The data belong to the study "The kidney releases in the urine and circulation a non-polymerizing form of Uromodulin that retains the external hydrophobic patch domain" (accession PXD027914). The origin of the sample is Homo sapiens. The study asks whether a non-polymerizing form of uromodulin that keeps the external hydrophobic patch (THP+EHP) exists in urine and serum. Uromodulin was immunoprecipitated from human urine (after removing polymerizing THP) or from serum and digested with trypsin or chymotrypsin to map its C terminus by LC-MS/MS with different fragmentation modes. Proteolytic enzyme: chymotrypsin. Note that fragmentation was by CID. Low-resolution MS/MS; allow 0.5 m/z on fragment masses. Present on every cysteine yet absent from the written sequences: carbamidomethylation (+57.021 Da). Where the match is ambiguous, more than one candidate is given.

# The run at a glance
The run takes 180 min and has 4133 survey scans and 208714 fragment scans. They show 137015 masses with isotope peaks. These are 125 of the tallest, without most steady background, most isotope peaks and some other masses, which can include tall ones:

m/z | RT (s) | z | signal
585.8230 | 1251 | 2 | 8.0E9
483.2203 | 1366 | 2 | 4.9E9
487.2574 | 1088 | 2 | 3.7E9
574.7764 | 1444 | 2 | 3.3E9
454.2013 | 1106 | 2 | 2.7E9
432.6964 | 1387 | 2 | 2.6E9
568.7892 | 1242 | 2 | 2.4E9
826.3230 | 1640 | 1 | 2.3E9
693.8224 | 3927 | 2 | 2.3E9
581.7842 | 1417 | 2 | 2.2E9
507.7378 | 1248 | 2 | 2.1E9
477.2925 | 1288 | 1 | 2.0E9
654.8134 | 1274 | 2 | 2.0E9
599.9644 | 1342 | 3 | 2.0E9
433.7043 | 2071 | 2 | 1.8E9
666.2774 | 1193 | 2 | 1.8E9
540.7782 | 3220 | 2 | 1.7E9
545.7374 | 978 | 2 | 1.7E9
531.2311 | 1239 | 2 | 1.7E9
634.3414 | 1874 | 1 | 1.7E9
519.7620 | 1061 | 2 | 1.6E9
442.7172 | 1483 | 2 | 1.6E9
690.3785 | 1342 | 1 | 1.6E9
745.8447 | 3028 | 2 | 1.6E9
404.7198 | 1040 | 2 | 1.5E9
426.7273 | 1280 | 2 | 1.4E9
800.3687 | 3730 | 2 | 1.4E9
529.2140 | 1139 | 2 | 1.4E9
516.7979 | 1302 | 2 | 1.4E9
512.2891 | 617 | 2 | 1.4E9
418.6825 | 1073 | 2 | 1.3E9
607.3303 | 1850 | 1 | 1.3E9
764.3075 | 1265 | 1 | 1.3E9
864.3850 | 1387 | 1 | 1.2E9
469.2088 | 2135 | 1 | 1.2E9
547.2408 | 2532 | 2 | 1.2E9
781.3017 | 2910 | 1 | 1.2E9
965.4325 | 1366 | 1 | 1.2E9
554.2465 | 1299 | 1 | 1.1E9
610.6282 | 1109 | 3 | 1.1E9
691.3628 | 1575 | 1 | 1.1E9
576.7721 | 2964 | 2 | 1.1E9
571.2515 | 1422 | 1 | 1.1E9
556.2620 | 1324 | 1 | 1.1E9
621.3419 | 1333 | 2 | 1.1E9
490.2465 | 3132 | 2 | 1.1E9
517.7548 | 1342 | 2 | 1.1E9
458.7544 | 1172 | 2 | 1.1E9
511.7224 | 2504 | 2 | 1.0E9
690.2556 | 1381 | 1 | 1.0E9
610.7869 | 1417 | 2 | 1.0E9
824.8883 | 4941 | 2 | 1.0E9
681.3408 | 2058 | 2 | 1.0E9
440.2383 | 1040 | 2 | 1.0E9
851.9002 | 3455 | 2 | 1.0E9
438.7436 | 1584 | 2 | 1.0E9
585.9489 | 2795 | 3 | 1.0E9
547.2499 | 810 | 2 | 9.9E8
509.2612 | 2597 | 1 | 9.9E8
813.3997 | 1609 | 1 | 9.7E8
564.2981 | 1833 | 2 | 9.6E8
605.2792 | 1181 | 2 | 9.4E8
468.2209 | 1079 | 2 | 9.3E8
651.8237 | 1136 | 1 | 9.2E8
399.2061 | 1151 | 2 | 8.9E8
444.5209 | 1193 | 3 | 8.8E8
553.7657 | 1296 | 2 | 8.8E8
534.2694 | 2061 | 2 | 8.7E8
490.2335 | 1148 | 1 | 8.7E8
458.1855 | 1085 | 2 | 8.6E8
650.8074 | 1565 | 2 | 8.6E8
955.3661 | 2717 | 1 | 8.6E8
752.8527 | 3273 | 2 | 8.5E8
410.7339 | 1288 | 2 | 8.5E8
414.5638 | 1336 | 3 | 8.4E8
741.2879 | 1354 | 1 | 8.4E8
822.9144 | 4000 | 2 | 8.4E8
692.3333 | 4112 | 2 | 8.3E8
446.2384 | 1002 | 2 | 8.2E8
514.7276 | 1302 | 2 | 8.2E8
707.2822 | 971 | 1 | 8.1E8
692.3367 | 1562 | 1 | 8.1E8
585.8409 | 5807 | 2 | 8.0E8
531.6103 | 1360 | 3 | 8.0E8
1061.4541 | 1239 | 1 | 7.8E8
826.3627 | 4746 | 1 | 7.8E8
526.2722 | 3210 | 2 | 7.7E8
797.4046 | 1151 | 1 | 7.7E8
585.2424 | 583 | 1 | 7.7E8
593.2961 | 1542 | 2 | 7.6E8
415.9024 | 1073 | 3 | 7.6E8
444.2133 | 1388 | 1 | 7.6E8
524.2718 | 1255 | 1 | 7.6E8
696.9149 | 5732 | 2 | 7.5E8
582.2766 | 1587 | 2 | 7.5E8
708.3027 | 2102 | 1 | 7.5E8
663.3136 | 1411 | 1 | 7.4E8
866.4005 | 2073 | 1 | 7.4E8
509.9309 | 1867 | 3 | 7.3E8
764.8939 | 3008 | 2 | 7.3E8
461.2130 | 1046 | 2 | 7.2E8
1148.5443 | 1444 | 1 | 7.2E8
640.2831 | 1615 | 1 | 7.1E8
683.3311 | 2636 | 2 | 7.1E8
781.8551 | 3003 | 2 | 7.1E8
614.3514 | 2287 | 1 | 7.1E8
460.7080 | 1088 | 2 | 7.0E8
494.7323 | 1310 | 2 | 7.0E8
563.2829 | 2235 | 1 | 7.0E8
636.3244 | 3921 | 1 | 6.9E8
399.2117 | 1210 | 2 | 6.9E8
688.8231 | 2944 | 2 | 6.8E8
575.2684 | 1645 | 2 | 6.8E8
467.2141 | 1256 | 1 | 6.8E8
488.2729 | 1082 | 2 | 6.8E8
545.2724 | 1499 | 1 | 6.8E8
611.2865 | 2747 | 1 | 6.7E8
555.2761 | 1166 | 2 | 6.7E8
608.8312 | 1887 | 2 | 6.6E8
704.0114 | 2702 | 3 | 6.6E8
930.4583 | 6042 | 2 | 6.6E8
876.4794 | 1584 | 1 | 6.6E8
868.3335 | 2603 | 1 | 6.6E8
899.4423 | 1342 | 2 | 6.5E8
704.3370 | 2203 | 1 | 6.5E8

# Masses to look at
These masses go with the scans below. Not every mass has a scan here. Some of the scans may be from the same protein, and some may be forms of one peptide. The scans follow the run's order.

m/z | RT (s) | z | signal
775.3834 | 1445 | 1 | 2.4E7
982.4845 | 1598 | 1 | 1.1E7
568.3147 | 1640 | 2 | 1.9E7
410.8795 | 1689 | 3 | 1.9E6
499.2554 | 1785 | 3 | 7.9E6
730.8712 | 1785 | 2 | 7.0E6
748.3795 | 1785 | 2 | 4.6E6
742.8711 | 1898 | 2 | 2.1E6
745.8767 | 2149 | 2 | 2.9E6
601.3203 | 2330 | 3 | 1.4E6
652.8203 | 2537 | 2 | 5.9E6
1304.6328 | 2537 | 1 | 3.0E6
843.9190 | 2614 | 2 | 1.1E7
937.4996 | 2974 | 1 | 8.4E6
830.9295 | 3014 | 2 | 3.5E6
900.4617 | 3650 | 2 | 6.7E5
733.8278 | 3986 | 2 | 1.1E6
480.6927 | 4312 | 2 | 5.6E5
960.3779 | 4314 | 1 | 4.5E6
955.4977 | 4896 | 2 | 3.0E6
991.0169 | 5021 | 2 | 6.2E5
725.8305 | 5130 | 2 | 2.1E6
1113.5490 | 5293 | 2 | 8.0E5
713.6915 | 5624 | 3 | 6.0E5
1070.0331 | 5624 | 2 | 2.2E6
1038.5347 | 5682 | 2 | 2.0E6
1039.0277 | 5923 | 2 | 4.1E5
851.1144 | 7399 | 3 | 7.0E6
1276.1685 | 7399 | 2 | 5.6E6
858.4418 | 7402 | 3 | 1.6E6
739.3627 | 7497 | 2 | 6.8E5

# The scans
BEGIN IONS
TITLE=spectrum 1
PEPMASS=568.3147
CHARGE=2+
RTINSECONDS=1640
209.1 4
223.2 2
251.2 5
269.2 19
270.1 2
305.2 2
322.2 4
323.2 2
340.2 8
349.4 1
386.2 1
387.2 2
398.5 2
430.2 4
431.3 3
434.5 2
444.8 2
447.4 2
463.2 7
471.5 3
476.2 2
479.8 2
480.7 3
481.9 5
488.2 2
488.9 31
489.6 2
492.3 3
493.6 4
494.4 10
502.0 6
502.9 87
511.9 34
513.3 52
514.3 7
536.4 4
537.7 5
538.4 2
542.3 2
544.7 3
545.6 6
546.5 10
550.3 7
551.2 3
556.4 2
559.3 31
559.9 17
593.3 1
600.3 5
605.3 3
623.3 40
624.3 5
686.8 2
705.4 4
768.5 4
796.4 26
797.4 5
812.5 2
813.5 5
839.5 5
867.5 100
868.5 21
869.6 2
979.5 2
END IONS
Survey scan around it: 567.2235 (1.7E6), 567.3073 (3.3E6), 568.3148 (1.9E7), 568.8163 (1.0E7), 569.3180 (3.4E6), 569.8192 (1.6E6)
Suggested sequence: RIQDSPVAHL
Est. probability: 0.99
Source protein: Protocadherin-12 (PCDH12, Q9NPG4)
Labelled peaks:
251.2  y2-H2O
269.2  y2
322.2  y3-H2O
340.2  y3
502.9  b9^2+
513.3  b4
514.3  b4 isotope
536.4  y5
559.3  precursor-H2O^2+
600.3  b5
605.3  y6-H2O
623.3  y6
624.3  y6 isotope
768.5  a7
796.4  b7
797.4  b7 isotope
839.5  a8
867.5  b8
868.5  b8 isotope

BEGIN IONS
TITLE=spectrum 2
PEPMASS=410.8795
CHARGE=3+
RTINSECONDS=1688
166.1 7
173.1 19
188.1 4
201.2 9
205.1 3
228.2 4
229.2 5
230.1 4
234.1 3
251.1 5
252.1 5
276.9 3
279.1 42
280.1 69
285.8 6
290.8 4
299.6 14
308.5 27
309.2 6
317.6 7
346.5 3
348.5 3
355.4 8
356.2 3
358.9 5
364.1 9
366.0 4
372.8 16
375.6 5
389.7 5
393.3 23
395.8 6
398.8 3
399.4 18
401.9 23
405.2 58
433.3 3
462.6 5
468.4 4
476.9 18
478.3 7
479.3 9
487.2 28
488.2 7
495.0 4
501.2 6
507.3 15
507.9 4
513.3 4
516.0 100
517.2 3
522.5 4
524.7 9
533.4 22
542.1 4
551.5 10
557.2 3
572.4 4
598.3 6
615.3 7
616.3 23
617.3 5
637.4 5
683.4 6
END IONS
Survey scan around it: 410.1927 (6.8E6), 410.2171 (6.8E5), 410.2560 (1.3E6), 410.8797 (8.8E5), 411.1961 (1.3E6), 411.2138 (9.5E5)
Suggested sequence: SIRSGNEAHLF
Est. probability: 0.99
Source protein: Protocadherin-12 (PCDH12, Q9NPG4)
Labelled peaks:
166.1  y1
173.1  a2
201.2  b2
279.1  y2
308.5  b6^2+ or y5^2+
372.8  b7^2+
399.4  b8-H2O^2+
405.2  precursor-H2O^3+
476.9  b9^2+
487.2  y4
488.2  y4 isotope
501.2  b5
516.0  y9^2+
533.4  b10^2+
615.3  b6
616.3  y5
617.3  y5 isotope

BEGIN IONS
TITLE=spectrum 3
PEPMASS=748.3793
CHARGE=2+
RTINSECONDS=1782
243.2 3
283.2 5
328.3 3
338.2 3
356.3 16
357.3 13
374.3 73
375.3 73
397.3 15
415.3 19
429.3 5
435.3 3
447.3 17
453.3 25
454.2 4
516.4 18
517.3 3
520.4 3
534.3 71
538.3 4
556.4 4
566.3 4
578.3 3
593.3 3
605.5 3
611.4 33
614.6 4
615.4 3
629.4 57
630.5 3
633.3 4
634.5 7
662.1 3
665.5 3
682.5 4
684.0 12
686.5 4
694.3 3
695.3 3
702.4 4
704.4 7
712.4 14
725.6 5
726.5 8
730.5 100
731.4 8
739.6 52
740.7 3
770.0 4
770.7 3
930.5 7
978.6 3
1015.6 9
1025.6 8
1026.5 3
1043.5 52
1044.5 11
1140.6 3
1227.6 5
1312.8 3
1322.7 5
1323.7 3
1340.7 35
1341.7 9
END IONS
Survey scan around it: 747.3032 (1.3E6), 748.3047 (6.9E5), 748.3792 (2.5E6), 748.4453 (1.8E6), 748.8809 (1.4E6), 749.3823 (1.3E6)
Suggested sequence: EVSTRENNLPSLH
Est. probability: 0.99
Source protein: Protocadherin-12 (PCDH12, Q9NPG4)
Labelled peaks:
338.2  y3-H2O
356.3  y3
435.3  y4-H2O
453.3  y4
454.2  y4 isotope
556.4  b5-NH3
566.3  y5
634.5  y11^2+
684.0  y12^2+
702.4  b6
739.6  precursor-H2O^2+
930.5  b8
1015.6  a9
1025.6  b9-H2O
1043.5  b9
1044.5  b9 isotope
1140.6  b10
1227.6  b11
1312.8  a12
1322.7  b12-H2O
1340.7  b12
1341.7  b12 isotope

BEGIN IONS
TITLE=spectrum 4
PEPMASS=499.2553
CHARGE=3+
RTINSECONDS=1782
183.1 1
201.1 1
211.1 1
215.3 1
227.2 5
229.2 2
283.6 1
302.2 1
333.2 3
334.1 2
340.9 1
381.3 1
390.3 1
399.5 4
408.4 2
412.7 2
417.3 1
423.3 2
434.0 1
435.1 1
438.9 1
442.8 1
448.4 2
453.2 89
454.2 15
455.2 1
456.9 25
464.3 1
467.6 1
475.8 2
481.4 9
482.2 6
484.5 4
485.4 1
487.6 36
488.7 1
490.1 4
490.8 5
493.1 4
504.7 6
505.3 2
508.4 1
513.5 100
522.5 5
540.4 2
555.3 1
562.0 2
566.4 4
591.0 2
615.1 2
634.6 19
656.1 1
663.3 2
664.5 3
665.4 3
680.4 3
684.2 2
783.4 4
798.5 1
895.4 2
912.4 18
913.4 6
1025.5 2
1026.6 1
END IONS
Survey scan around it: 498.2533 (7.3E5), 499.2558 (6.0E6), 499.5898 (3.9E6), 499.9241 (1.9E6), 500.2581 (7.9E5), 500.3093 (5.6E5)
Same neutral mass as scan 3, in a different charge state and at about the same time. Shared peaks include that scan's y4, y5 and y11^2+.
Suggested sequence: EVSTRENNLPSLH
Est. probability: 0.99
Source protein: Protocadherin-12 (PCDH12, Q9NPG4)
Labelled peaks:
227.2  y4^2+
423.3  y11^3+
453.2  y4
454.2  y4 isotope
456.9  b8-H2O^2+
513.5  b9-H2O^2+
522.5  b9^2+
540.4  y9^2+
566.4  y5
634.6  y11^2+
680.4  y6
912.4  b8-H2O

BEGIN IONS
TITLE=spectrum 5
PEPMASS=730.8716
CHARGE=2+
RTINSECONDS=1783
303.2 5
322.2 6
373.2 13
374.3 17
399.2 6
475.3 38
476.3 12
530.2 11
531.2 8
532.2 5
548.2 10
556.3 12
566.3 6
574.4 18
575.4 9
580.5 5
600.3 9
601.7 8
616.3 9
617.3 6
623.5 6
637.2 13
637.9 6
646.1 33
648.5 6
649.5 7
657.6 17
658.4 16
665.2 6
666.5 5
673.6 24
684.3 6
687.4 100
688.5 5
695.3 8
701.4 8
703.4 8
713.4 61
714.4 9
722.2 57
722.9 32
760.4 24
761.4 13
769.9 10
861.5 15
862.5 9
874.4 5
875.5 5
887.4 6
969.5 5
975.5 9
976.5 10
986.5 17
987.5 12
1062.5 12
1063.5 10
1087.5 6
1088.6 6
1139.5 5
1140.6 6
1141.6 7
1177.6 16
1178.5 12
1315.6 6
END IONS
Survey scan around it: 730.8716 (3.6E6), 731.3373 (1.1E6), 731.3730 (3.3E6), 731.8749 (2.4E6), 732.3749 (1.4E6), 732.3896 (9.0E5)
Suggested sequence: VAIDSNTGEVTAQR
Est. probability: 0.99
Source protein: Protocadherin-12 (PCDH12, Q9NPG4)
Labelled peaks:
303.2  y2
374.3  y3
399.2  b4
475.3  y4
476.3  y4 isotope
556.3  y5-H2O
574.4  y5
575.4  y5 isotope
600.3  b6
646.1  y12^2+
684.3  b7-NH3
701.4  b7
703.4  y6
722.2  precursor-H2O^2+
760.4  y7
761.4  y7 isotope
861.5  y8
862.5  y8 isotope
887.4  b9
969.5  b10-NH3
975.5  y9
986.5  b10
987.5  b10 isotope
1062.5  y10
1063.5  y10 isotope
1087.5  b11
1140.6  b12-H2O
1141.6  b12-NH3
1177.6  y11
1178.5  y11 isotope

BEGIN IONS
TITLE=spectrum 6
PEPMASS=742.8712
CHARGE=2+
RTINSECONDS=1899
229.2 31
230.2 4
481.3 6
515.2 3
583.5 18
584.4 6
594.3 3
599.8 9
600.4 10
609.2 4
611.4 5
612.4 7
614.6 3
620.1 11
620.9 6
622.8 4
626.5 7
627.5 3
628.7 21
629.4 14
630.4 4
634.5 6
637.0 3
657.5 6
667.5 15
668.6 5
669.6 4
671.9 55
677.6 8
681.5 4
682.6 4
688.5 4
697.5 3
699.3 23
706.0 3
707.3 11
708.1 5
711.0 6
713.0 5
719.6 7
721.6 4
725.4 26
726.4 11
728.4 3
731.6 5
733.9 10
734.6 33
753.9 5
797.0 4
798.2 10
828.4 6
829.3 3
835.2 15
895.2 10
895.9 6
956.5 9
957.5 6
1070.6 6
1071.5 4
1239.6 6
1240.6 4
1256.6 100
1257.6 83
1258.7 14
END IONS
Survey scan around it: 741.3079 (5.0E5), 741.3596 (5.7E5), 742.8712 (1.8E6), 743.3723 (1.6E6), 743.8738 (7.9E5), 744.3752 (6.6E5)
Suggested sequence: IVARDADSGANGEPL
Est. probability: 0.99
Source protein: Protocadherin-12 (PCDH12, Q9NPG4)
Labelled peaks:
229.2  y2
600.4  y6
626.5  b6
627.5  b6 isotope
637.0  y13^2+
677.6  b14^2+ or y14-H2O^2+
733.9  precursor-H2O^2+
828.4  b8
829.3  b8 isotope
956.5  b10
957.5  b10 isotope
1070.6  b11
1071.5  b11 isotope
1239.6  b13-NH3
1240.6  b13-NH3 isotope
1256.6  b13
1257.6  b13 isotope

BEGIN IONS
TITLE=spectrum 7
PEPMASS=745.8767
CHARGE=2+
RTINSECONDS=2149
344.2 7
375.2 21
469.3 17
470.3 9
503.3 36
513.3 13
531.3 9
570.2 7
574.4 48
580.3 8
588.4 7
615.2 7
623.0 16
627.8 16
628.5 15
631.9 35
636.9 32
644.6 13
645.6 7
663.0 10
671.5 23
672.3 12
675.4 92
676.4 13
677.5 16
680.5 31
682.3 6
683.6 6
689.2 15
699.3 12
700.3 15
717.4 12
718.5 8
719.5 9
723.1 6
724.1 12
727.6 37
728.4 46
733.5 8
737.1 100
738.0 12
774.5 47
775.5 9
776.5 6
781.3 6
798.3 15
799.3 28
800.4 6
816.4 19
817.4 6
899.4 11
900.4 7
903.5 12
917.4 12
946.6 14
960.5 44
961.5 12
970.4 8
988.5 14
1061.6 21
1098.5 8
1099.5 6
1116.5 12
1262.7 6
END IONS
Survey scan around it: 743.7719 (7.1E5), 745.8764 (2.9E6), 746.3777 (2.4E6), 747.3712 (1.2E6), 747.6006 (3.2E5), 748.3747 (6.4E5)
Suggested sequence: IDSNTGEVTAQRSL
Est. probability: 0.99
Source protein: Protocadherin-12 (PCDH12, Q9NPG4)
Labelled peaks:
375.2  y3
503.3  y4
513.3  b5-H2O
531.3  b5
570.2  b6-H2O
574.4  y5
631.9  y12^2+
636.9  b12^2+
675.4  y6
676.4  y6 isotope
680.5  b13^2+ or y13-H2O^2+
699.3  b7-H2O
700.3  b7-NH3
717.4  b7
737.1  precursor-H2O^2+
774.5  y7
775.5  y7 isotope
798.3  b8-H2O
799.3  b8-NH3
800.4  b8-NH3 isotope
816.4  b8
817.4  b8 isotope
899.4  b9-H2O
903.5  y8
917.4  b9
960.5  y9
961.5  y9 isotope
970.4  b10-H2O
988.5  b10
1061.6  y10
1098.5  b11-H2O
1116.5  b11
1262.7  y12

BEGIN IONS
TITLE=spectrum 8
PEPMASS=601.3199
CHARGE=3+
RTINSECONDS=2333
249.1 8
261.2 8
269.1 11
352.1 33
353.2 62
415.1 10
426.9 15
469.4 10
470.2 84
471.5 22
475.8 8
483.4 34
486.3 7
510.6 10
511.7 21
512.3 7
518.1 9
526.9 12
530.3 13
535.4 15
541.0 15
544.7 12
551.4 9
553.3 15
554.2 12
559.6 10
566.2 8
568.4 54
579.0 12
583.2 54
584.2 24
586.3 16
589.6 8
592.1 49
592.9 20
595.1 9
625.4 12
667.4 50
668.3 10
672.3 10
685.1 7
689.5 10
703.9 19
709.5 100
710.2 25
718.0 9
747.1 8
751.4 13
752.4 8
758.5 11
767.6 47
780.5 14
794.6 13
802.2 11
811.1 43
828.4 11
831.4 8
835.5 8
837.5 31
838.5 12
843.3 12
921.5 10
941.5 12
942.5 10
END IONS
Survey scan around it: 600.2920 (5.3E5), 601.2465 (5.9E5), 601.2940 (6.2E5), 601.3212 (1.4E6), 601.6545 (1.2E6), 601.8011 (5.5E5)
Suggested sequence: TIKAHDADLGINGKVSY
Est. probability: 0.99
Source protein: Protocadherin-12 (PCDH12, Q9NPG4)
Labelled peaks:
269.1  y2
426.9  b8^2+
475.8  y9^2+
483.4  b9^2+
511.7  b10^2+
551.4  b5
553.3  y5
568.4  b11^2+
625.4  b12^2+
667.4  y6
668.3  y6 isotope
718.0  b14^2+
767.6  b15^2+
780.5  y7
794.6  y15^2+
811.1  b16^2+
835.5  b8-NH3
837.5  y8
838.5  y8 isotope

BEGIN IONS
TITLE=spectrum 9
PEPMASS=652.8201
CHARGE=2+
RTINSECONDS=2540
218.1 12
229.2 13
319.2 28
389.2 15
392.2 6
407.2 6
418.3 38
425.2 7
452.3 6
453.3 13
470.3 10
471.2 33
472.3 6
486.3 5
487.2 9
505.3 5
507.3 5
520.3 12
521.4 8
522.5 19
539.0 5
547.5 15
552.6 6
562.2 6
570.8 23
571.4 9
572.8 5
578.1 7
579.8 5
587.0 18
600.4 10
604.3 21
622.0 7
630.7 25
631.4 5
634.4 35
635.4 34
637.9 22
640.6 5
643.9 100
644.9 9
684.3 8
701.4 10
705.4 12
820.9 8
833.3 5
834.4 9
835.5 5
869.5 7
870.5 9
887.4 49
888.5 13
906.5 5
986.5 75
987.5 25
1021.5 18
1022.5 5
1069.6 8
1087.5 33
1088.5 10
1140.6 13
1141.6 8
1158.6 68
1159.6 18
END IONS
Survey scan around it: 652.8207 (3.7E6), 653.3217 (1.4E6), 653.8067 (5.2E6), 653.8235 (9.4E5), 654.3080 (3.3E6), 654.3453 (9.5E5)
Relative to scan 5, this peptide measures about 156.10 Da lighter. Recurring here: scan 5's b6, b7, b9, b10 and b11. Shifted by that mass: that scan's y3 to 218.1 (y2 here), y4 to 319.2 (y3 here), y5 to 418.3 (y4 here), y6 to 547.5 (y5 here), y7 to 604.3 (y6 here).
Suggested sequence: VAIDSNTGEVTAQ
Est. probability: 0.99
Source protein: Protocadherin-12 (PCDH12, Q9NPG4)
Labelled peaks:
218.1  y2
319.2  y3
418.3  y4
486.3  b5
547.5  y5
600.4  b6
604.3  y6
643.9  precursor-H2O^2+
684.3  b7-NH3
701.4  b7
705.4  y7
869.5  b9-H2O
870.5  b9-NH3
887.4  b9
888.5  b9 isotope
906.5  y9
986.5  b10
987.5  b10 isotope
1021.5  y10
1022.5  y10 isotope
1069.6  b11-H2O
1087.5  b11
1088.5  b11 isotope
1140.6  b12-H2O
1158.6  b12
1159.6  b12 isotope

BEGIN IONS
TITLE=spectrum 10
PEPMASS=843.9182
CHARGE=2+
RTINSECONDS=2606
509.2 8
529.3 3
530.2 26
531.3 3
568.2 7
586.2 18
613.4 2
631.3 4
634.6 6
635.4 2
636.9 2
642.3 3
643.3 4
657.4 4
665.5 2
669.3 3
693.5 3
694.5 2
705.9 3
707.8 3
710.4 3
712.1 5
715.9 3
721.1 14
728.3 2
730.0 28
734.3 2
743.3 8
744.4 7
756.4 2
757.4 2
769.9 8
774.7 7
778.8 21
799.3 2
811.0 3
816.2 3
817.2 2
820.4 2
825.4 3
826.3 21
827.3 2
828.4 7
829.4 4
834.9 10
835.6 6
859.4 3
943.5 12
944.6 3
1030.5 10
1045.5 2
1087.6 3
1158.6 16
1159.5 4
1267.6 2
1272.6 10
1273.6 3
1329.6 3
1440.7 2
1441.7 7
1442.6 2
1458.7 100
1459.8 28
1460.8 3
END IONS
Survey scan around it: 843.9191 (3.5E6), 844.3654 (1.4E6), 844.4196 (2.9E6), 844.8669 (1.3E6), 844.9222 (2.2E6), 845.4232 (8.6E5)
Relative to scan 6, this peptide measures about 202.09 Da heavier. Shifted by that mass: that scan's b6 to 828.4 (b8 here), b8 to 1030.5 (b10 here), b10 to 1158.6 (b12 here), b13 to 1458.7 (b15 here).
Suggested sequence: TTIVARDADSGANGEPL
Est. probability: 0.99
Source protein: Protocadherin-12 (PCDH12, Q9NPG4)
Labelled peaks:
529.3  y5
642.3  b6
657.4  y7
730.0  b15^2+
743.3  y15^2+
828.4  b8
829.4  b8 isotope
834.9  precursor-H2O^2+
859.4  y9
943.5  b9
944.6  b9 isotope
1030.5  b10
1045.5  y11
1087.6  b11
1158.6  b12
1159.5  b12 isotope
1272.6  y13 or b13
1329.6  b14
1440.7  b15-H2O
1441.7  b15-NH3
1442.6  b15-NH3 isotope
1458.7  b15
1459.8  b15 isotope

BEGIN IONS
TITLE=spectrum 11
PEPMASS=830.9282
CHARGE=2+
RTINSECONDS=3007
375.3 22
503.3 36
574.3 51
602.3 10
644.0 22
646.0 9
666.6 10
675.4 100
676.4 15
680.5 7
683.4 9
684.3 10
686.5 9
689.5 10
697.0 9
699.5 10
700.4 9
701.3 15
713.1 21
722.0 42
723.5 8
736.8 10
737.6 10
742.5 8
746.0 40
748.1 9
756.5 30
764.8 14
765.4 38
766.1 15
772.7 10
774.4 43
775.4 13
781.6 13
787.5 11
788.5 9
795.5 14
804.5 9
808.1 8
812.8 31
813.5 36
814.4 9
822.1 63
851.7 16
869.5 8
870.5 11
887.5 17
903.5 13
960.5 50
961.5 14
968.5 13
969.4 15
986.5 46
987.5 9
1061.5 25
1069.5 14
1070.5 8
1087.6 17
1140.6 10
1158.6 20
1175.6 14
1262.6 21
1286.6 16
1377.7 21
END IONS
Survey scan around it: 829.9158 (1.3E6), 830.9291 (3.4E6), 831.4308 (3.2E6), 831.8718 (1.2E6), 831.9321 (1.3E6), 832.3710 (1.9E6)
Against scan 7, this peptide measures about 170.10 Da heavier. Shared peaks include that scan's y4, y5, y6, y7, y8, y9, y10 and y12. Moved by the same mass: that scan's b5 to 701.3 (b7 here), b7 to 887.5 (b9 here), b8 to 986.5 (b10 here), b9 to 1087.6 (b11 here), b10 to 1158.6 (b12 here).
Suggested sequence: VAIDSNTGEVTAQRSL
Est. probability: 0.99
Source protein: Protocadherin-12 (PCDH12, Q9NPG4)
Labelled peaks:
375.3  y3
503.3  y4
574.3  y5
675.4  y6
676.4  y6 isotope
680.5  y13-H2O^2+
683.4  b7-H2O
684.3  b7-NH3
689.5  y13^2+
701.3  b7
722.0  b14^2+
746.0  y14^2+
756.5  y7-H2O
765.4  b15^2+
774.4  y7
775.4  y7 isotope
781.6  y15^2+
822.1  precursor-H2O^2+
869.5  b9-H2O
870.5  b9-NH3
887.5  b9
903.5  y8
960.5  y9
961.5  y9 isotope
968.5  b10-H2O
969.4  b10-NH3
986.5  b10
987.5  b10 isotope
1061.5  y10
1069.5  b11-H2O
1087.6  b11
1140.6  b12-H2O
1158.6  b12
1175.6  y11
1262.6  y12
1286.6  b13
1377.7  y13

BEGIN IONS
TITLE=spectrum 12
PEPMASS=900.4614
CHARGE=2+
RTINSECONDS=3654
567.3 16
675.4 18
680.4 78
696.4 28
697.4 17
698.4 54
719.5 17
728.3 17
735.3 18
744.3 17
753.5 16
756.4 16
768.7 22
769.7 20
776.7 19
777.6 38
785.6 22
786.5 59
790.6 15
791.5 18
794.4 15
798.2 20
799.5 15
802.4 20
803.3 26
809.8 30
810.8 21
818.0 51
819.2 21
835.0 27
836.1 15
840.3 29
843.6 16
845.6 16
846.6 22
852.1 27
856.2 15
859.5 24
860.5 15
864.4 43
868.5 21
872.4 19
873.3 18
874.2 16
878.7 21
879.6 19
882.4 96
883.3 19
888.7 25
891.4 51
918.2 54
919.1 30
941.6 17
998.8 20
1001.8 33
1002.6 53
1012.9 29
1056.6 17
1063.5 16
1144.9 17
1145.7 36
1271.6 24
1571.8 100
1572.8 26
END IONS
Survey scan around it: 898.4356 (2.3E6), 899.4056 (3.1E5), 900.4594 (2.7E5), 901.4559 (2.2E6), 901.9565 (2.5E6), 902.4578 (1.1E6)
Compared with scan 10, this peptide measures about 113.09 Da heavier. Shared peaks include that scan's y9. Shifted by that mass, divided by the ion's charge: scan 10's b8 to 941.6 (b9 here), b9 to 1056.6 (b10 here), b12 to 1271.6 (b13 here), b15 to 1571.8 (b16 here), b15^2+ to 786.5 (b16^2+ here).
Suggested sequence: LTTIVARDADSGANGEPL
Est. probability: 0.90
Source protein: Protocadherin-12 (PCDH12, Q9NPG4)
Labelled peaks:
744.3  y8
786.5  b16^2+
859.5  y9
860.5  y9 isotope
891.4  precursor-H2O^2+
941.6  b9
1056.6  b10
1271.6  b13
1571.8  b16
1572.8  b16 isotope

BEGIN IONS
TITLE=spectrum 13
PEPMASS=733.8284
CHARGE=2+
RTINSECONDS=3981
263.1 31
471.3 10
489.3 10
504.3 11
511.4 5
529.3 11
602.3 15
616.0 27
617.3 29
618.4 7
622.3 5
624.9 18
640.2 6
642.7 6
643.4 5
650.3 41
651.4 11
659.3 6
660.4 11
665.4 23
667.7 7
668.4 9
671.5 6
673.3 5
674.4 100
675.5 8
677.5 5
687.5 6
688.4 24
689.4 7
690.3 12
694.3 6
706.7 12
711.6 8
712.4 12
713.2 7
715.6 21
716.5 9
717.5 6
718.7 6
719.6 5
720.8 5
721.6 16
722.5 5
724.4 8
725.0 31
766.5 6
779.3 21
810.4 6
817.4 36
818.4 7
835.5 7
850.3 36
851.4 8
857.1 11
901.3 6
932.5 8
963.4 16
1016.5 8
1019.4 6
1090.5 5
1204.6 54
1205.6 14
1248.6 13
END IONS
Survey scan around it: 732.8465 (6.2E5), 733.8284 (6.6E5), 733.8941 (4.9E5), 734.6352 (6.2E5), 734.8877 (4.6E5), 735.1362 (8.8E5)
Suggested sequence: EFQVIAEDSGQPM[+15.9949]
Est. probability: 0.90
Other possibilities: EFQVIAEDSGQP[+15.9949]M, probability 0.05
The peaks do not settle the modification site.
Source protein: Protocadherin-12 (PCDH12, Q9NPG4)
Labelled peaks for the first candidate:
263.1  y2
504.3  b4
617.3  b5
618.4  b5 isotope
650.3  y6
651.4  y6 isotope
660.4  a6
688.4  b6
689.4  b6 isotope
725.0  precursor-H2O^2+
779.3  y7
817.4  b7
818.4  b7 isotope
850.3  y8
851.4  y8 isotope
932.5  b8
963.4  y9
1019.4  b9
1204.6  b11
1205.6  b11 isotope

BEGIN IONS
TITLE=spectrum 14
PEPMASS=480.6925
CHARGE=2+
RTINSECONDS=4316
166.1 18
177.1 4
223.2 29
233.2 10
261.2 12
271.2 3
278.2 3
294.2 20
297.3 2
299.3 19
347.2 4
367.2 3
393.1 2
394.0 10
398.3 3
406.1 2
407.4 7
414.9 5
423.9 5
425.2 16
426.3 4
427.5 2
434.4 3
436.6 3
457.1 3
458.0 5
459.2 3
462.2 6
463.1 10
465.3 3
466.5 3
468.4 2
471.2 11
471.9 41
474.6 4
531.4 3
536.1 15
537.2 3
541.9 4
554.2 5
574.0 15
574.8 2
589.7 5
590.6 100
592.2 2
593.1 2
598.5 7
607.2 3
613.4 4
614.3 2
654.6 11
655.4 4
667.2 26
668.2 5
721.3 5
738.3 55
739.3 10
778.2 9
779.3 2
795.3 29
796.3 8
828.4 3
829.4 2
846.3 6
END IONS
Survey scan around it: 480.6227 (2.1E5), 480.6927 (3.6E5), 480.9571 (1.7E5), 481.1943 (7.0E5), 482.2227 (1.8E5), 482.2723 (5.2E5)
Suggested sequence: NYEEMAGF
Est. probability: 0.99
Source protein: Protocadherin-12 (PCDH12, Q9NPG4)
Labelled peaks:
166.1  y1
223.2  y2
261.2  b2-NH3
278.2  b2
294.2  y3
425.2  y4
426.3  y4 isotope
471.9  precursor-H2O^2+
536.1  b4
537.2  b4 isotope
554.2  y5
667.2  b5
668.2  b5 isotope
721.3  b6-NH3
738.3  b6
739.3  b6 isotope
778.2  b7-NH3
779.3  b7-NH3 isotope
795.3  b7
796.3  b7 isotope
828.4  y7-H2O
846.3  y7

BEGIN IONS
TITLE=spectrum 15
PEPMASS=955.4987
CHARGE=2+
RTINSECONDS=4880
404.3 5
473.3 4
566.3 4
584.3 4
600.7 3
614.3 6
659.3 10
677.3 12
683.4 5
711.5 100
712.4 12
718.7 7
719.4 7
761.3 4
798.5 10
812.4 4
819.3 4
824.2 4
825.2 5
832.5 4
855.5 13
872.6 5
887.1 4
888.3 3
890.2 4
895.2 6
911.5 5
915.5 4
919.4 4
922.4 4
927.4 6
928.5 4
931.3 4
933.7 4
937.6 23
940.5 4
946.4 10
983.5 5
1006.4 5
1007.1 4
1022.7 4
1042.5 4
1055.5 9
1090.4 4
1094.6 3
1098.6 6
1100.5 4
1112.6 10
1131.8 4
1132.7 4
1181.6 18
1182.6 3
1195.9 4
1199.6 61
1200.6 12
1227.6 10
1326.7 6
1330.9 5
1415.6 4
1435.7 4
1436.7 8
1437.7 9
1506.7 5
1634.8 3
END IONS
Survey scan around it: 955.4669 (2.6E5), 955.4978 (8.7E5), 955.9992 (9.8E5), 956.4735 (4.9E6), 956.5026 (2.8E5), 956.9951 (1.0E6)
Suggested sequence: ELEIVVEDQGSPPLQTR
Est. probability: 0.99
Source protein: Protocadherin-12 (PCDH12, Q9NPG4)
Labelled peaks:
404.3  y3
566.3  b5-H2O
584.3  b5
614.3  y5
683.4  b6
711.5  y6
712.4  y6 isotope
798.5  y7
812.4  b7
855.5  y8
927.4  b8
928.5  b8 isotope
946.4  precursor-H2O^2+
983.5  y9
1055.5  b9
1094.6  b10-H2O
1098.6  y10
1112.6  b10
1181.6  b11-H2O
1199.6  b11
1200.6  b11 isotope
1227.6  y11
1326.7  y12
1506.7  b14
1634.8  b15

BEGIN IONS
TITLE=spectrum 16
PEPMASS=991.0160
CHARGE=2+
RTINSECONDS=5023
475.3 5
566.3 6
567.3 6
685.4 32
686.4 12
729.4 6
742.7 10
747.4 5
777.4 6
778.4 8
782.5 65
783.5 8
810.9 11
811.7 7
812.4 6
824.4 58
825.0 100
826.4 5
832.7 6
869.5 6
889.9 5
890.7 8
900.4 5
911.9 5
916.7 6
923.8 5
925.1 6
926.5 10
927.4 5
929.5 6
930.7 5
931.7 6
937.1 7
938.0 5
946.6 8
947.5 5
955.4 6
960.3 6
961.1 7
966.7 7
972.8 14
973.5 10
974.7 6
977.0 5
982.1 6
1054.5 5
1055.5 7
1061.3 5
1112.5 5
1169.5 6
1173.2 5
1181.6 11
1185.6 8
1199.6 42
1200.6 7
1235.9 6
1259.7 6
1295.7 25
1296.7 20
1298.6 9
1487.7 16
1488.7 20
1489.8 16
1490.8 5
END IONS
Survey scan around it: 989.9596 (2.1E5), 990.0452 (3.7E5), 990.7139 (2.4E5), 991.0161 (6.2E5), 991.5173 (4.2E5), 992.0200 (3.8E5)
Against scan 15, this peptide measures about 71.03 Da heavier. The peaks in common include that scan's b7, b8, b9, b10 and b11. Shifted by that mass: scan 15's y3 to 475.3 (y4 here), y5 to 685.4 (y6 here), y6 to 782.5 (y7 here), y7 to 869.5 (y8 here), y8 to 926.5 (y9 here).
Suggested sequence: ELEIVVEDQGSPPLQTRA
Est. probability: 0.99
Source protein: Protocadherin-12 (PCDH12, Q9NPG4)
Labelled peaks:
475.3  y4
566.3  b5-H2O
685.4  y6
686.4  y6 isotope
782.5  y7
783.5  y7 isotope
812.4  b7
869.5  y8
926.5  y9
927.4  b8
982.1  precursor-H2O^2+
1054.5  y10
1055.5  b9
1112.5  b10
1169.5  y11
1181.6  b11-H2O
1199.6  b11
1200.6  b11 isotope
1296.7  b12
1298.6  y12
1488.7  b14-H2O

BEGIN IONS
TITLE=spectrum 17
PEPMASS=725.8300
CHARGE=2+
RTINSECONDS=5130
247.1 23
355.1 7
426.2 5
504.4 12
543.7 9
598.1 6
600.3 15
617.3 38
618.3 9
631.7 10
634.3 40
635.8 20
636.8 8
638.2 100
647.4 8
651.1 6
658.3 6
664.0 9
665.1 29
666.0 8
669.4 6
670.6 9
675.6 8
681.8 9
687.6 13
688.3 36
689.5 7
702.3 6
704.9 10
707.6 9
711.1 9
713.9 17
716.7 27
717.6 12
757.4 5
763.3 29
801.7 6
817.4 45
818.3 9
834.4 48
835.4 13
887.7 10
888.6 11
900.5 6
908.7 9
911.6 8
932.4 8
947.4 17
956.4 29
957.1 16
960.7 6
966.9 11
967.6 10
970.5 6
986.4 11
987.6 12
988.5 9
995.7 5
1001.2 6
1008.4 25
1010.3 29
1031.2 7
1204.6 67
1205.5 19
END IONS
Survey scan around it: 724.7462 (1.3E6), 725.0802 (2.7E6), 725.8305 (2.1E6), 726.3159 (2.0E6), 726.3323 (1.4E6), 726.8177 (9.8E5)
Relative to scan 13, this peptide measures about 16.00 Da lighter. The peaks in common include scan 13's b4, b5, b6, b7, b8 and b11. Shifted by that mass: that scan's y2 to 247.1, y6 to 634.3, y7 to 763.3, y8 to 834.4, y9 to 947.4.
Suggested sequence: EFQVIAEDSGQPM
Est. probability: 0.99
Source protein: Protocadherin-12 (PCDH12, Q9NPG4)
Labelled peaks:
247.1  y2
504.4  b4
600.3  b5-NH3
617.3  b5
618.3  b5 isotope
634.3  y6
688.3  b6
716.7  precursor-H2O^2+
763.3  y7
817.4  b7
818.3  b7 isotope
834.4  y8
835.4  y8 isotope
932.4  b8
947.4  y9
1204.6  b11
1205.5  b11 isotope

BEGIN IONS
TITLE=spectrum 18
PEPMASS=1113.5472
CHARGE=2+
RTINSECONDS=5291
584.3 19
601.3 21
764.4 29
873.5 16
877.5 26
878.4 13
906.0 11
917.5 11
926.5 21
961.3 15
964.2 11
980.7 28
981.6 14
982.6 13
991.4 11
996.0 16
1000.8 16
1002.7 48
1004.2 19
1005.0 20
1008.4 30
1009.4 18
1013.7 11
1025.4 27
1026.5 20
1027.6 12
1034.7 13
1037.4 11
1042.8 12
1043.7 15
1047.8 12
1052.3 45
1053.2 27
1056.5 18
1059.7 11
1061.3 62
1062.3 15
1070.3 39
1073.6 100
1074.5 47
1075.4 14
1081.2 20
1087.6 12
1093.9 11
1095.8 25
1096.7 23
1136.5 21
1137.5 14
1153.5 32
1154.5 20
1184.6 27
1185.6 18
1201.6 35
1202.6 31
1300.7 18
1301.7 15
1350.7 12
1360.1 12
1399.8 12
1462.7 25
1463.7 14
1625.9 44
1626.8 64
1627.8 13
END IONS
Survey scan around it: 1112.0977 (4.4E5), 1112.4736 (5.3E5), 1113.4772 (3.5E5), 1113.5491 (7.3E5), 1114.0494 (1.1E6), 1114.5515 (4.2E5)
Suggested sequence: DANDNAPEVVQPVLSDGKASLS
Est. probability: 0.99
Source protein: Protocadherin-12 (PCDH12, Q9NPG4)
Labelled peaks:
584.3  b6-NH3
601.3  b6
764.4  y8
877.5  y9
878.4  y9 isotope
906.0  y18^2+
926.5  b9
1008.4  b10-NH3
1009.4  b10-NH3 isotope
1025.4  b10
1026.5  b10 isotope
1061.3  b21^2+
1073.6  y11
1074.5  y11 isotope
1136.5  b11-NH3
1137.5  b11-NH3 isotope
1153.5  b11
1154.5  b11 isotope
1184.6  y12-NH3
1185.6  y12-NH3 isotope
1201.6  y12
1202.6  y12 isotope
1300.7  y13
1301.7  y13 isotope
1399.8  y14
1462.7  b14
1463.7  b14 isotope
1625.9  y16

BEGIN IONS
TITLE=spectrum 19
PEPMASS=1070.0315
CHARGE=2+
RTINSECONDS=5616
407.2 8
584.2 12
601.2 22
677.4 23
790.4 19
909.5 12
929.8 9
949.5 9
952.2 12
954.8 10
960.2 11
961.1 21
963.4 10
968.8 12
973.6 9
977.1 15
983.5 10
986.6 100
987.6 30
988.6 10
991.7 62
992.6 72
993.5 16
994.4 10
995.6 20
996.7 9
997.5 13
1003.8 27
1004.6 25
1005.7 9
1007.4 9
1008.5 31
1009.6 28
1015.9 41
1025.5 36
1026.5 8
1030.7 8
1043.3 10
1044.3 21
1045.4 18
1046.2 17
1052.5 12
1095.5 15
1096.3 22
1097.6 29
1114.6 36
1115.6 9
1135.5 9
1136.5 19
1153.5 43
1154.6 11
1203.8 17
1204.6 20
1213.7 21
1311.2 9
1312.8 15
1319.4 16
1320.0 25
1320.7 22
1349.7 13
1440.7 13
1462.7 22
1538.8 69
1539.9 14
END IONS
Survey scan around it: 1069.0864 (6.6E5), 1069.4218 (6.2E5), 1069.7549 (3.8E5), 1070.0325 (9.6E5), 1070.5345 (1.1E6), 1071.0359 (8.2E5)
Against scan 18, the neutral mass is about 87.03 Da lighter. Recurring here: that scan's b6, b10, b11 and b14. Moved by the same mass: scan 18's y8 to 677.4 (y7 here), y9 to 790.4 (y8 here), y11 to 986.6 (y10 here), y12 to 1114.6 (y11 here), y13 to 1213.7 (y12 here).
Suggested sequence: DANDNAPEVVQPVLSDGKASL
Est. probability: 0.99
Source protein: Protocadherin-12 (PCDH12, Q9NPG4)
Labelled peaks:
584.2  b6-NH3
601.2  b6
677.4  y7
790.4  y8
909.5  b9-NH3
977.1  y19^2+
986.6  y10
987.6  y10 isotope
997.5  a10
1007.4  b10-H2O
1008.5  b10-NH3
1025.5  b10
1026.5  b10 isotope
1097.6  y11-NH3
1114.6  y11
1115.6  y11 isotope
1135.5  b11-H2O
1136.5  b11-NH3
1153.5  b11
1154.6  b11 isotope
1213.7  y12
1312.8  y13
1349.7  b13
1462.7  b14
1538.8  y15
1539.9  y15 isotope

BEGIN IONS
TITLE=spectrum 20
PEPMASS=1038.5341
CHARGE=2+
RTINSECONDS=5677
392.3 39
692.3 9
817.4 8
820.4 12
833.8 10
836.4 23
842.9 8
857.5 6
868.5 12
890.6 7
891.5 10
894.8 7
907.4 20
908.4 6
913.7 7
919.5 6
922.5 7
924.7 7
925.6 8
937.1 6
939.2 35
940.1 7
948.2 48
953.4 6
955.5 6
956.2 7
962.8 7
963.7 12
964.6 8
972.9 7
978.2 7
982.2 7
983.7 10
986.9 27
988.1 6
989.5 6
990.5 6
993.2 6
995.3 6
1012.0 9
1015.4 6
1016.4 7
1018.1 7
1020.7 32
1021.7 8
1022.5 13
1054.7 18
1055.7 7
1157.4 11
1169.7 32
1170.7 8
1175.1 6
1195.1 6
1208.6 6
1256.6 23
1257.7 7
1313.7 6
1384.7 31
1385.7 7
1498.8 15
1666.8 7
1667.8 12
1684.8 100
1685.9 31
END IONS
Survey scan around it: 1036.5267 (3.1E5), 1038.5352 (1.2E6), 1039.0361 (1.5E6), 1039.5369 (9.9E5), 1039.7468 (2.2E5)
Suggested sequence: LLTTIVARDADSGANGEPLY
Est. probability: 0.99
Source protein: Protocadherin-12 (PCDH12, Q9NPG4)
Labelled peaks:
392.3  y3
692.3  y6
820.4  y8
868.5  b8
891.5  b18^2+
907.4  y9
908.4  y9 isotope
925.6  y18^2+
948.2  b19^2+
982.2  y19^2+
983.7  b9
1022.5  y10
1054.7  b10
1055.7  b10 isotope
1169.7  b11
1170.7  b11 isotope
1208.6  y12
1256.6  b12
1257.7  b12 isotope
1313.7  b13
1384.7  b14
1385.7  b14 isotope
1498.8  b15
1666.8  b17-H2O
1667.8  b17-NH3
1684.8  b17
1685.9  b17 isotope

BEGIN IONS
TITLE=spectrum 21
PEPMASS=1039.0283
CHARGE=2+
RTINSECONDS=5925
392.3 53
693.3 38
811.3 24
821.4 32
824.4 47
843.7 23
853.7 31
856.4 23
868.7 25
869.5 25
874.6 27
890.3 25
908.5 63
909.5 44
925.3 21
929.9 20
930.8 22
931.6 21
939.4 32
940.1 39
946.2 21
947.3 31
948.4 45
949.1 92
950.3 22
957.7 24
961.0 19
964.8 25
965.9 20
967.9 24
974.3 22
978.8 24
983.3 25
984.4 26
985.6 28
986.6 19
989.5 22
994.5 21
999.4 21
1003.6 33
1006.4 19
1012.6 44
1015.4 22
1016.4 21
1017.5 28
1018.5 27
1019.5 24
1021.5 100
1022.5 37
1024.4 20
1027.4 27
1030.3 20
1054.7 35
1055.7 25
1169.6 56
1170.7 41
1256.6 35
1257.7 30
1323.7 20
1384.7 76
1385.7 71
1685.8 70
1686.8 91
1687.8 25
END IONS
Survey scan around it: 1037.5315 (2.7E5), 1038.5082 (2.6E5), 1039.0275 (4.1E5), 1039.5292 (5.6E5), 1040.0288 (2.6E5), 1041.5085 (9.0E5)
Relative to scan 20, this peptide measures about 0.99 Da heavier. Shared peaks include that scan's b8, b10, b11, b12, b14 and y3.
Suggested sequence: LLTTIVARDADSGAN[+0.9840]GEPLY
Est. probability: 0.80
Source protein: Protocadherin-12 (PCDH12, Q9NPG4), if the peptide is right
Labelled peaks:
392.3  y3
693.3  y6
821.4  y8
843.7  b17^2+
868.7  b8
890.3  y9-H2O
908.5  y9
909.5  y9 isotope
1006.4  y10-NH3
1030.3  precursor-H2O^2+
1054.7  b10
1055.7  b10 isotope
1169.6  b11
1170.7  b11 isotope
1256.6  b12
1257.7  b12 isotope
1384.7  b14
1385.7  b14 isotope
1685.8  b17
1686.8  b17 isotope

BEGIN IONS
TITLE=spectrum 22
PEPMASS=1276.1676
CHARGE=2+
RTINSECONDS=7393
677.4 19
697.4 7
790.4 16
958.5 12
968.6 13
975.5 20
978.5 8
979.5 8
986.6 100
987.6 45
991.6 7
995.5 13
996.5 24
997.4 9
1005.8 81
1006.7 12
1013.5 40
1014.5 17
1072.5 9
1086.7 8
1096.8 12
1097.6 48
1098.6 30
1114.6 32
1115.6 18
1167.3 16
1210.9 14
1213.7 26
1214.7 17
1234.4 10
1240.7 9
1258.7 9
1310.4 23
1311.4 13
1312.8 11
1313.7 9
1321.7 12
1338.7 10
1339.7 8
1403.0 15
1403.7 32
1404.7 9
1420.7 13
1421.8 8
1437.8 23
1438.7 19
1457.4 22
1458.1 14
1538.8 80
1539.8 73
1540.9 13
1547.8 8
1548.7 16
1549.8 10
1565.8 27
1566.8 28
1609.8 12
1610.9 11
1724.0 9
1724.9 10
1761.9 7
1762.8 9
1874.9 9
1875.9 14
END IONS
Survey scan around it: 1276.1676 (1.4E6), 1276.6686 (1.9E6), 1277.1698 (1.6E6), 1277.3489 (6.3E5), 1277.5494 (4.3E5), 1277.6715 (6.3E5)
Compared with scan 19, the neutral mass is about 412.27 Da heavier. Recurring here: that scan's y7, y8, y10, y11, y12, y13 and y15. Moved by the same mass: that scan's b6 to 1013.5 (b10 here), b10 to 1437.8 (b14 here), b11 to 1565.8 (b15 here), b13 to 1761.9 (b17 here), b14 to 1874.9 (b18 here).
Suggested sequence: VSLLDANDNAPEVVQPVLSDGKASL
Est. probability: 0.90
Source protein: Protocadherin-12 (PCDH12, Q9NPG4)
Labelled peaks:
677.4  y7
790.4  y8
968.6  y10-H2O
986.6  y10
987.6  y10 isotope
995.5  b10-H2O
996.5  b10-NH3
997.4  b10-NH3 isotope
1013.5  b10
1014.5  b10 isotope
1097.6  y11-NH3
1098.6  y11-NH3 isotope
1114.6  y11
1115.6  y11 isotope
1167.3  b23^2+
1213.7  y12
1214.7  y12 isotope
1312.8  y13
1313.7  y13 isotope
1321.7  b13-NH3
1338.7  b13
1339.7  b13 isotope
1420.7  b14-NH3
1421.8  b14-NH3 isotope
1437.8  b14
1438.7  b14 isotope
1538.8  y15
1539.8  y15 isotope
1547.8  b15-H2O
1548.7  b15-NH3
1549.8  b15-NH3 isotope
1565.8  b15
1566.8  b15 isotope
1609.8  y16
1610.9  y16 isotope
1724.0  y17
1724.9  y17 isotope
1761.9  b17
1762.8  b17 isotope
1874.9  b18

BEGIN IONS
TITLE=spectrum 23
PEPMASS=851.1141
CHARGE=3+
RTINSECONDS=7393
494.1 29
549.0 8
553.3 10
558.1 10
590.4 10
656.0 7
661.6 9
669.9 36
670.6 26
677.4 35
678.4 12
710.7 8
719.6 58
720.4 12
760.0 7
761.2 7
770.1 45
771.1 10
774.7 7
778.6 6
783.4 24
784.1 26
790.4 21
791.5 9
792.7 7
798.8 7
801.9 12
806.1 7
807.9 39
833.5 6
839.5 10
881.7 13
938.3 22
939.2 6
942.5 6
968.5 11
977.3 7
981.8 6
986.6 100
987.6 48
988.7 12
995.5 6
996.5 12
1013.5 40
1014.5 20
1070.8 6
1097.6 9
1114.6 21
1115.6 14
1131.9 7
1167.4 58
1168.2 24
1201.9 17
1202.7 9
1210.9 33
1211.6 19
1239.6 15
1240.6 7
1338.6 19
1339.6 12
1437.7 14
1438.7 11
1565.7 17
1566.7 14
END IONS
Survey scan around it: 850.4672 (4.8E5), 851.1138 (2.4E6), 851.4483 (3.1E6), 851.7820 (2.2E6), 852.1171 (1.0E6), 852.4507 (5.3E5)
Same neutral mass as scan 22, at another charge and at about the same time. Shared peaks include that scan's b13, b14, b15, b23^2+, y7, y8, y10 and y11.
Suggested sequence: VSLLDANDNAPEVVQPVLSDGKASL
Est. probability: 0.99
Source protein: Protocadherin-12 (PCDH12, Q9NPG4)
Labelled peaks:
590.4  y6
669.9  b13^2+
677.4  y7
678.4  y7 isotope
719.6  b14^2+
770.1  y15^2+
783.4  b15^2+
790.4  y8
791.5  y8 isotope
881.7  b17^2+
938.3  b18^2+
942.5  b9
977.3  y19^2+
981.8  b19^2+
986.6  y10
987.6  y10 isotope
995.5  b10-H2O
996.5  b10-NH3
1013.5  b10
1014.5  b10 isotope
1097.6  y11-NH3
1114.6  y11
1115.6  y11 isotope
1131.9  b22^2+
1167.4  b23^2+
1210.9  b24^2+
1239.6  b12
1240.6  b12 isotope
1338.6  b13
1339.6  b13 isotope
1437.7  b14
1438.7  b14 isotope
1565.7  b15
1566.7  b15 isotope

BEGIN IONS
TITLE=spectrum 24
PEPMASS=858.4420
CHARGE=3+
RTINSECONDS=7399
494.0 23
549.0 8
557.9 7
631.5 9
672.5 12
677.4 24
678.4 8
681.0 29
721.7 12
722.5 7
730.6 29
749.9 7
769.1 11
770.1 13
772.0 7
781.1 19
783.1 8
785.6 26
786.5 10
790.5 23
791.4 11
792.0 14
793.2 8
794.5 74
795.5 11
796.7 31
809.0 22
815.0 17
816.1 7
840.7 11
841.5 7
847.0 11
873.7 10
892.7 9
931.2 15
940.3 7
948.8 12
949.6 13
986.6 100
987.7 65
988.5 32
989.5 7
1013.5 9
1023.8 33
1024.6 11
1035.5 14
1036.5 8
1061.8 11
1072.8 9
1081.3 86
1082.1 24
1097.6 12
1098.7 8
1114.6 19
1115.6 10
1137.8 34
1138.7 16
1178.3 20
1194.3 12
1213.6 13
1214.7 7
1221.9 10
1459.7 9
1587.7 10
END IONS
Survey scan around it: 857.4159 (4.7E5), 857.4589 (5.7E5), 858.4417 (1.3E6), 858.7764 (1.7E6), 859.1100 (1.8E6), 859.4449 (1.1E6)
Compared with scan 22, this peptide measures about 21.98 Da heavier. The peaks in common include that scan's b10, y7, y8, y10 and y11. Moved by the same mass, divided by the ion's charge: scan 22's b14 to 1459.7, b15 to 1587.7, b23^2+ to 1178.3.
Suggested sequence: VSLLDANDNAPEVVQPVLSDGKASL with a sodium ion in place of a proton (+21.982 Da) (unlocalised)
Est. probability: 0.90
Source protein: Protocadherin-12 (PCDH12, Q9NPG4)
Labelled peaks:
494.0  y10^2+
557.9  y11^2+
631.5  b12^2+
677.4  y7
678.4  y7 isotope
681.0  b13^2+
730.6  b14^2+
772.0  y15-H2O^2+
781.1  y15^2+
785.6  b15-H2O^2+
790.5  y8
791.4  y8 isotope
794.5  b15^2+
873.7  y17^2+
892.7  b17^2+
931.2  y18^2+
940.3  b18-H2O^2+
986.6  y10
987.7  y10 isotope
1013.5  b10
1023.8  y20^2+
1081.3  y21^2+
1097.6  y11-NH3
1098.7  y11-NH3 isotope
1114.6  y11
1115.6  y11 isotope
1137.8  y22^2+
1178.3  b23^2+
1194.3  y23^2+
1213.6  y12 or b24-NH3^2+
1221.9  b24^2+
1459.7  b14
1587.7  b15

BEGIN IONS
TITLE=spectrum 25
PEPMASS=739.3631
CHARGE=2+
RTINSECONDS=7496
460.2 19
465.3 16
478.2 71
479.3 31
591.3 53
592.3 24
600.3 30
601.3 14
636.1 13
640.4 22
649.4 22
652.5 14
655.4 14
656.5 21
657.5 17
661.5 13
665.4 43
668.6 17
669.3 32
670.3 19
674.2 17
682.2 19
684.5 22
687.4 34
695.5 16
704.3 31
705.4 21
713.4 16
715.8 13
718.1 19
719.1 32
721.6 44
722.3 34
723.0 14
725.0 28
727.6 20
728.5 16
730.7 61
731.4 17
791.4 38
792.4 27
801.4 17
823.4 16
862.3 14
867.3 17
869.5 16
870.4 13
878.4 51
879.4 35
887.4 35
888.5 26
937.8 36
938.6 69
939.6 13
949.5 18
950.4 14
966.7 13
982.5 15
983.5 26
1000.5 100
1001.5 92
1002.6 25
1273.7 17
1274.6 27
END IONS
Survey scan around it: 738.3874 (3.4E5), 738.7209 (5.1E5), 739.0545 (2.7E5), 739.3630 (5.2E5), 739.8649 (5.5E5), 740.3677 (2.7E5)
Suggested sequence: VN[+0.9840]VTNASSLIGSEW
Est. probability: 0.60
Other possibilities: VNVTN[+0.9840]ASSLIGSEW, probability 0.30
The peaks do not settle the modification site.
Source protein: Protocadherin-12 (PCDH12, Q9NPG4)
Labelled peaks for the first candidate:
460.2  y4-H2O
478.2  y4
479.3  y4 isotope
591.3  y5
592.3  y5 isotope
600.3  b6
601.3  b6 isotope
687.4  b7
704.3  y6
730.7  precursor-H2O^2+
791.4  y7
869.5  b9-H2O
878.4  y8
879.4  y8 isotope
887.4  b9
949.5  y9
950.4  y9 isotope
982.5  b10-H2O
983.5  b10-NH3
1000.5  b10
1273.7  b13

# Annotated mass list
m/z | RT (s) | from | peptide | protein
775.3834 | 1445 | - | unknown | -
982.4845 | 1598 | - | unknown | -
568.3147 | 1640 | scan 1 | RIQDSPVAHL | PCDH12
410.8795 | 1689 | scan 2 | SIRSGNEAHLF | PCDH12
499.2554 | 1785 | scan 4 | EVSTRENNLPSLH | PCDH12
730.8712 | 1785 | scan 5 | VAIDSNTGEVTAQR | PCDH12
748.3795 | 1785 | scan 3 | EVSTRENNLPSLH | PCDH12
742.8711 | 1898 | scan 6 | IVARDADSGANGEPL | PCDH12
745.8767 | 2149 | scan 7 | IDSNTGEVTAQRSL | PCDH12
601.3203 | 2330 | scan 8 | TIKAHDADLGINGKVSY | PCDH12
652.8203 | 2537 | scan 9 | VAIDSNTGEVTAQ | PCDH12
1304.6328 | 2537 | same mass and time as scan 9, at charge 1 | VAIDSNTGEVTAQ | PCDH12
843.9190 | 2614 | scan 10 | TTIVARDADSGANGEPL | PCDH12
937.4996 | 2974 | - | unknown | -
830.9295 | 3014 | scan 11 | VAIDSNTGEVTAQRSL | PCDH12
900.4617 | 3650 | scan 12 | LTTIVARDADSGANGEPL | PCDH12
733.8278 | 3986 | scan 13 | EFQVIAEDSGQPM[+15.9949] (site uncertain) | PCDH12
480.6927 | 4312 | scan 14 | NYEEMAGF | PCDH12
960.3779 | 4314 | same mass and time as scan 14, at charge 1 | NYEEMAGF | PCDH12
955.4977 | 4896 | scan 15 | ELEIVVEDQGSPPLQTR | PCDH12
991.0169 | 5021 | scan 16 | ELEIVVEDQGSPPLQTRA | PCDH12
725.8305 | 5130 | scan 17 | EFQVIAEDSGQPM | PCDH12
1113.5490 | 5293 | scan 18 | DANDNAPEVVQPVLSDGKASLS | PCDH12
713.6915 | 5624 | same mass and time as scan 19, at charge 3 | DANDNAPEVVQPVLSDGKASL | PCDH12
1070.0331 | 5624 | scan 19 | DANDNAPEVVQPVLSDGKASL | PCDH12
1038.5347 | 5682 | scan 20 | LLTTIVARDADSGANGEPLY | PCDH12
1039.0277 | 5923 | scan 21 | LLTTIVARDADSGAN[+0.9840]GEPLY (uncertain) | PCDH12, if the peptide is right
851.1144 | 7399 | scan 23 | VSLLDANDNAPEVVQPVLSDGKASL | PCDH12
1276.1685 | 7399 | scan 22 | VSLLDANDNAPEVVQPVLSDGKASL | PCDH12
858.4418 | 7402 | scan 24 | VSLLDANDNAPEVVQPVLSDGKASL, carrying a sodium ion in place of a proton (+21.982 Da) at an undetermined site | PCDH12
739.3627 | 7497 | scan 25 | VN[+0.9840]VTNASSLIGSEW (site uncertain) | PCDH12

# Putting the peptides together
- Scans 1, 2, 3, 4, 5, 6, 7, 8, 9, 10, 11, 12, 13, 14, 15, 16, 17, 18, 19, 20, 22, 23, 24 and 25: 20 peptides of Protocadherin-12 (PCDH12, Q9NPG4). These scans cover residues 466-478, 481-544, 553-578, 617-647 and 658-689 of its 1184 residues. Scan 21 may belong here too.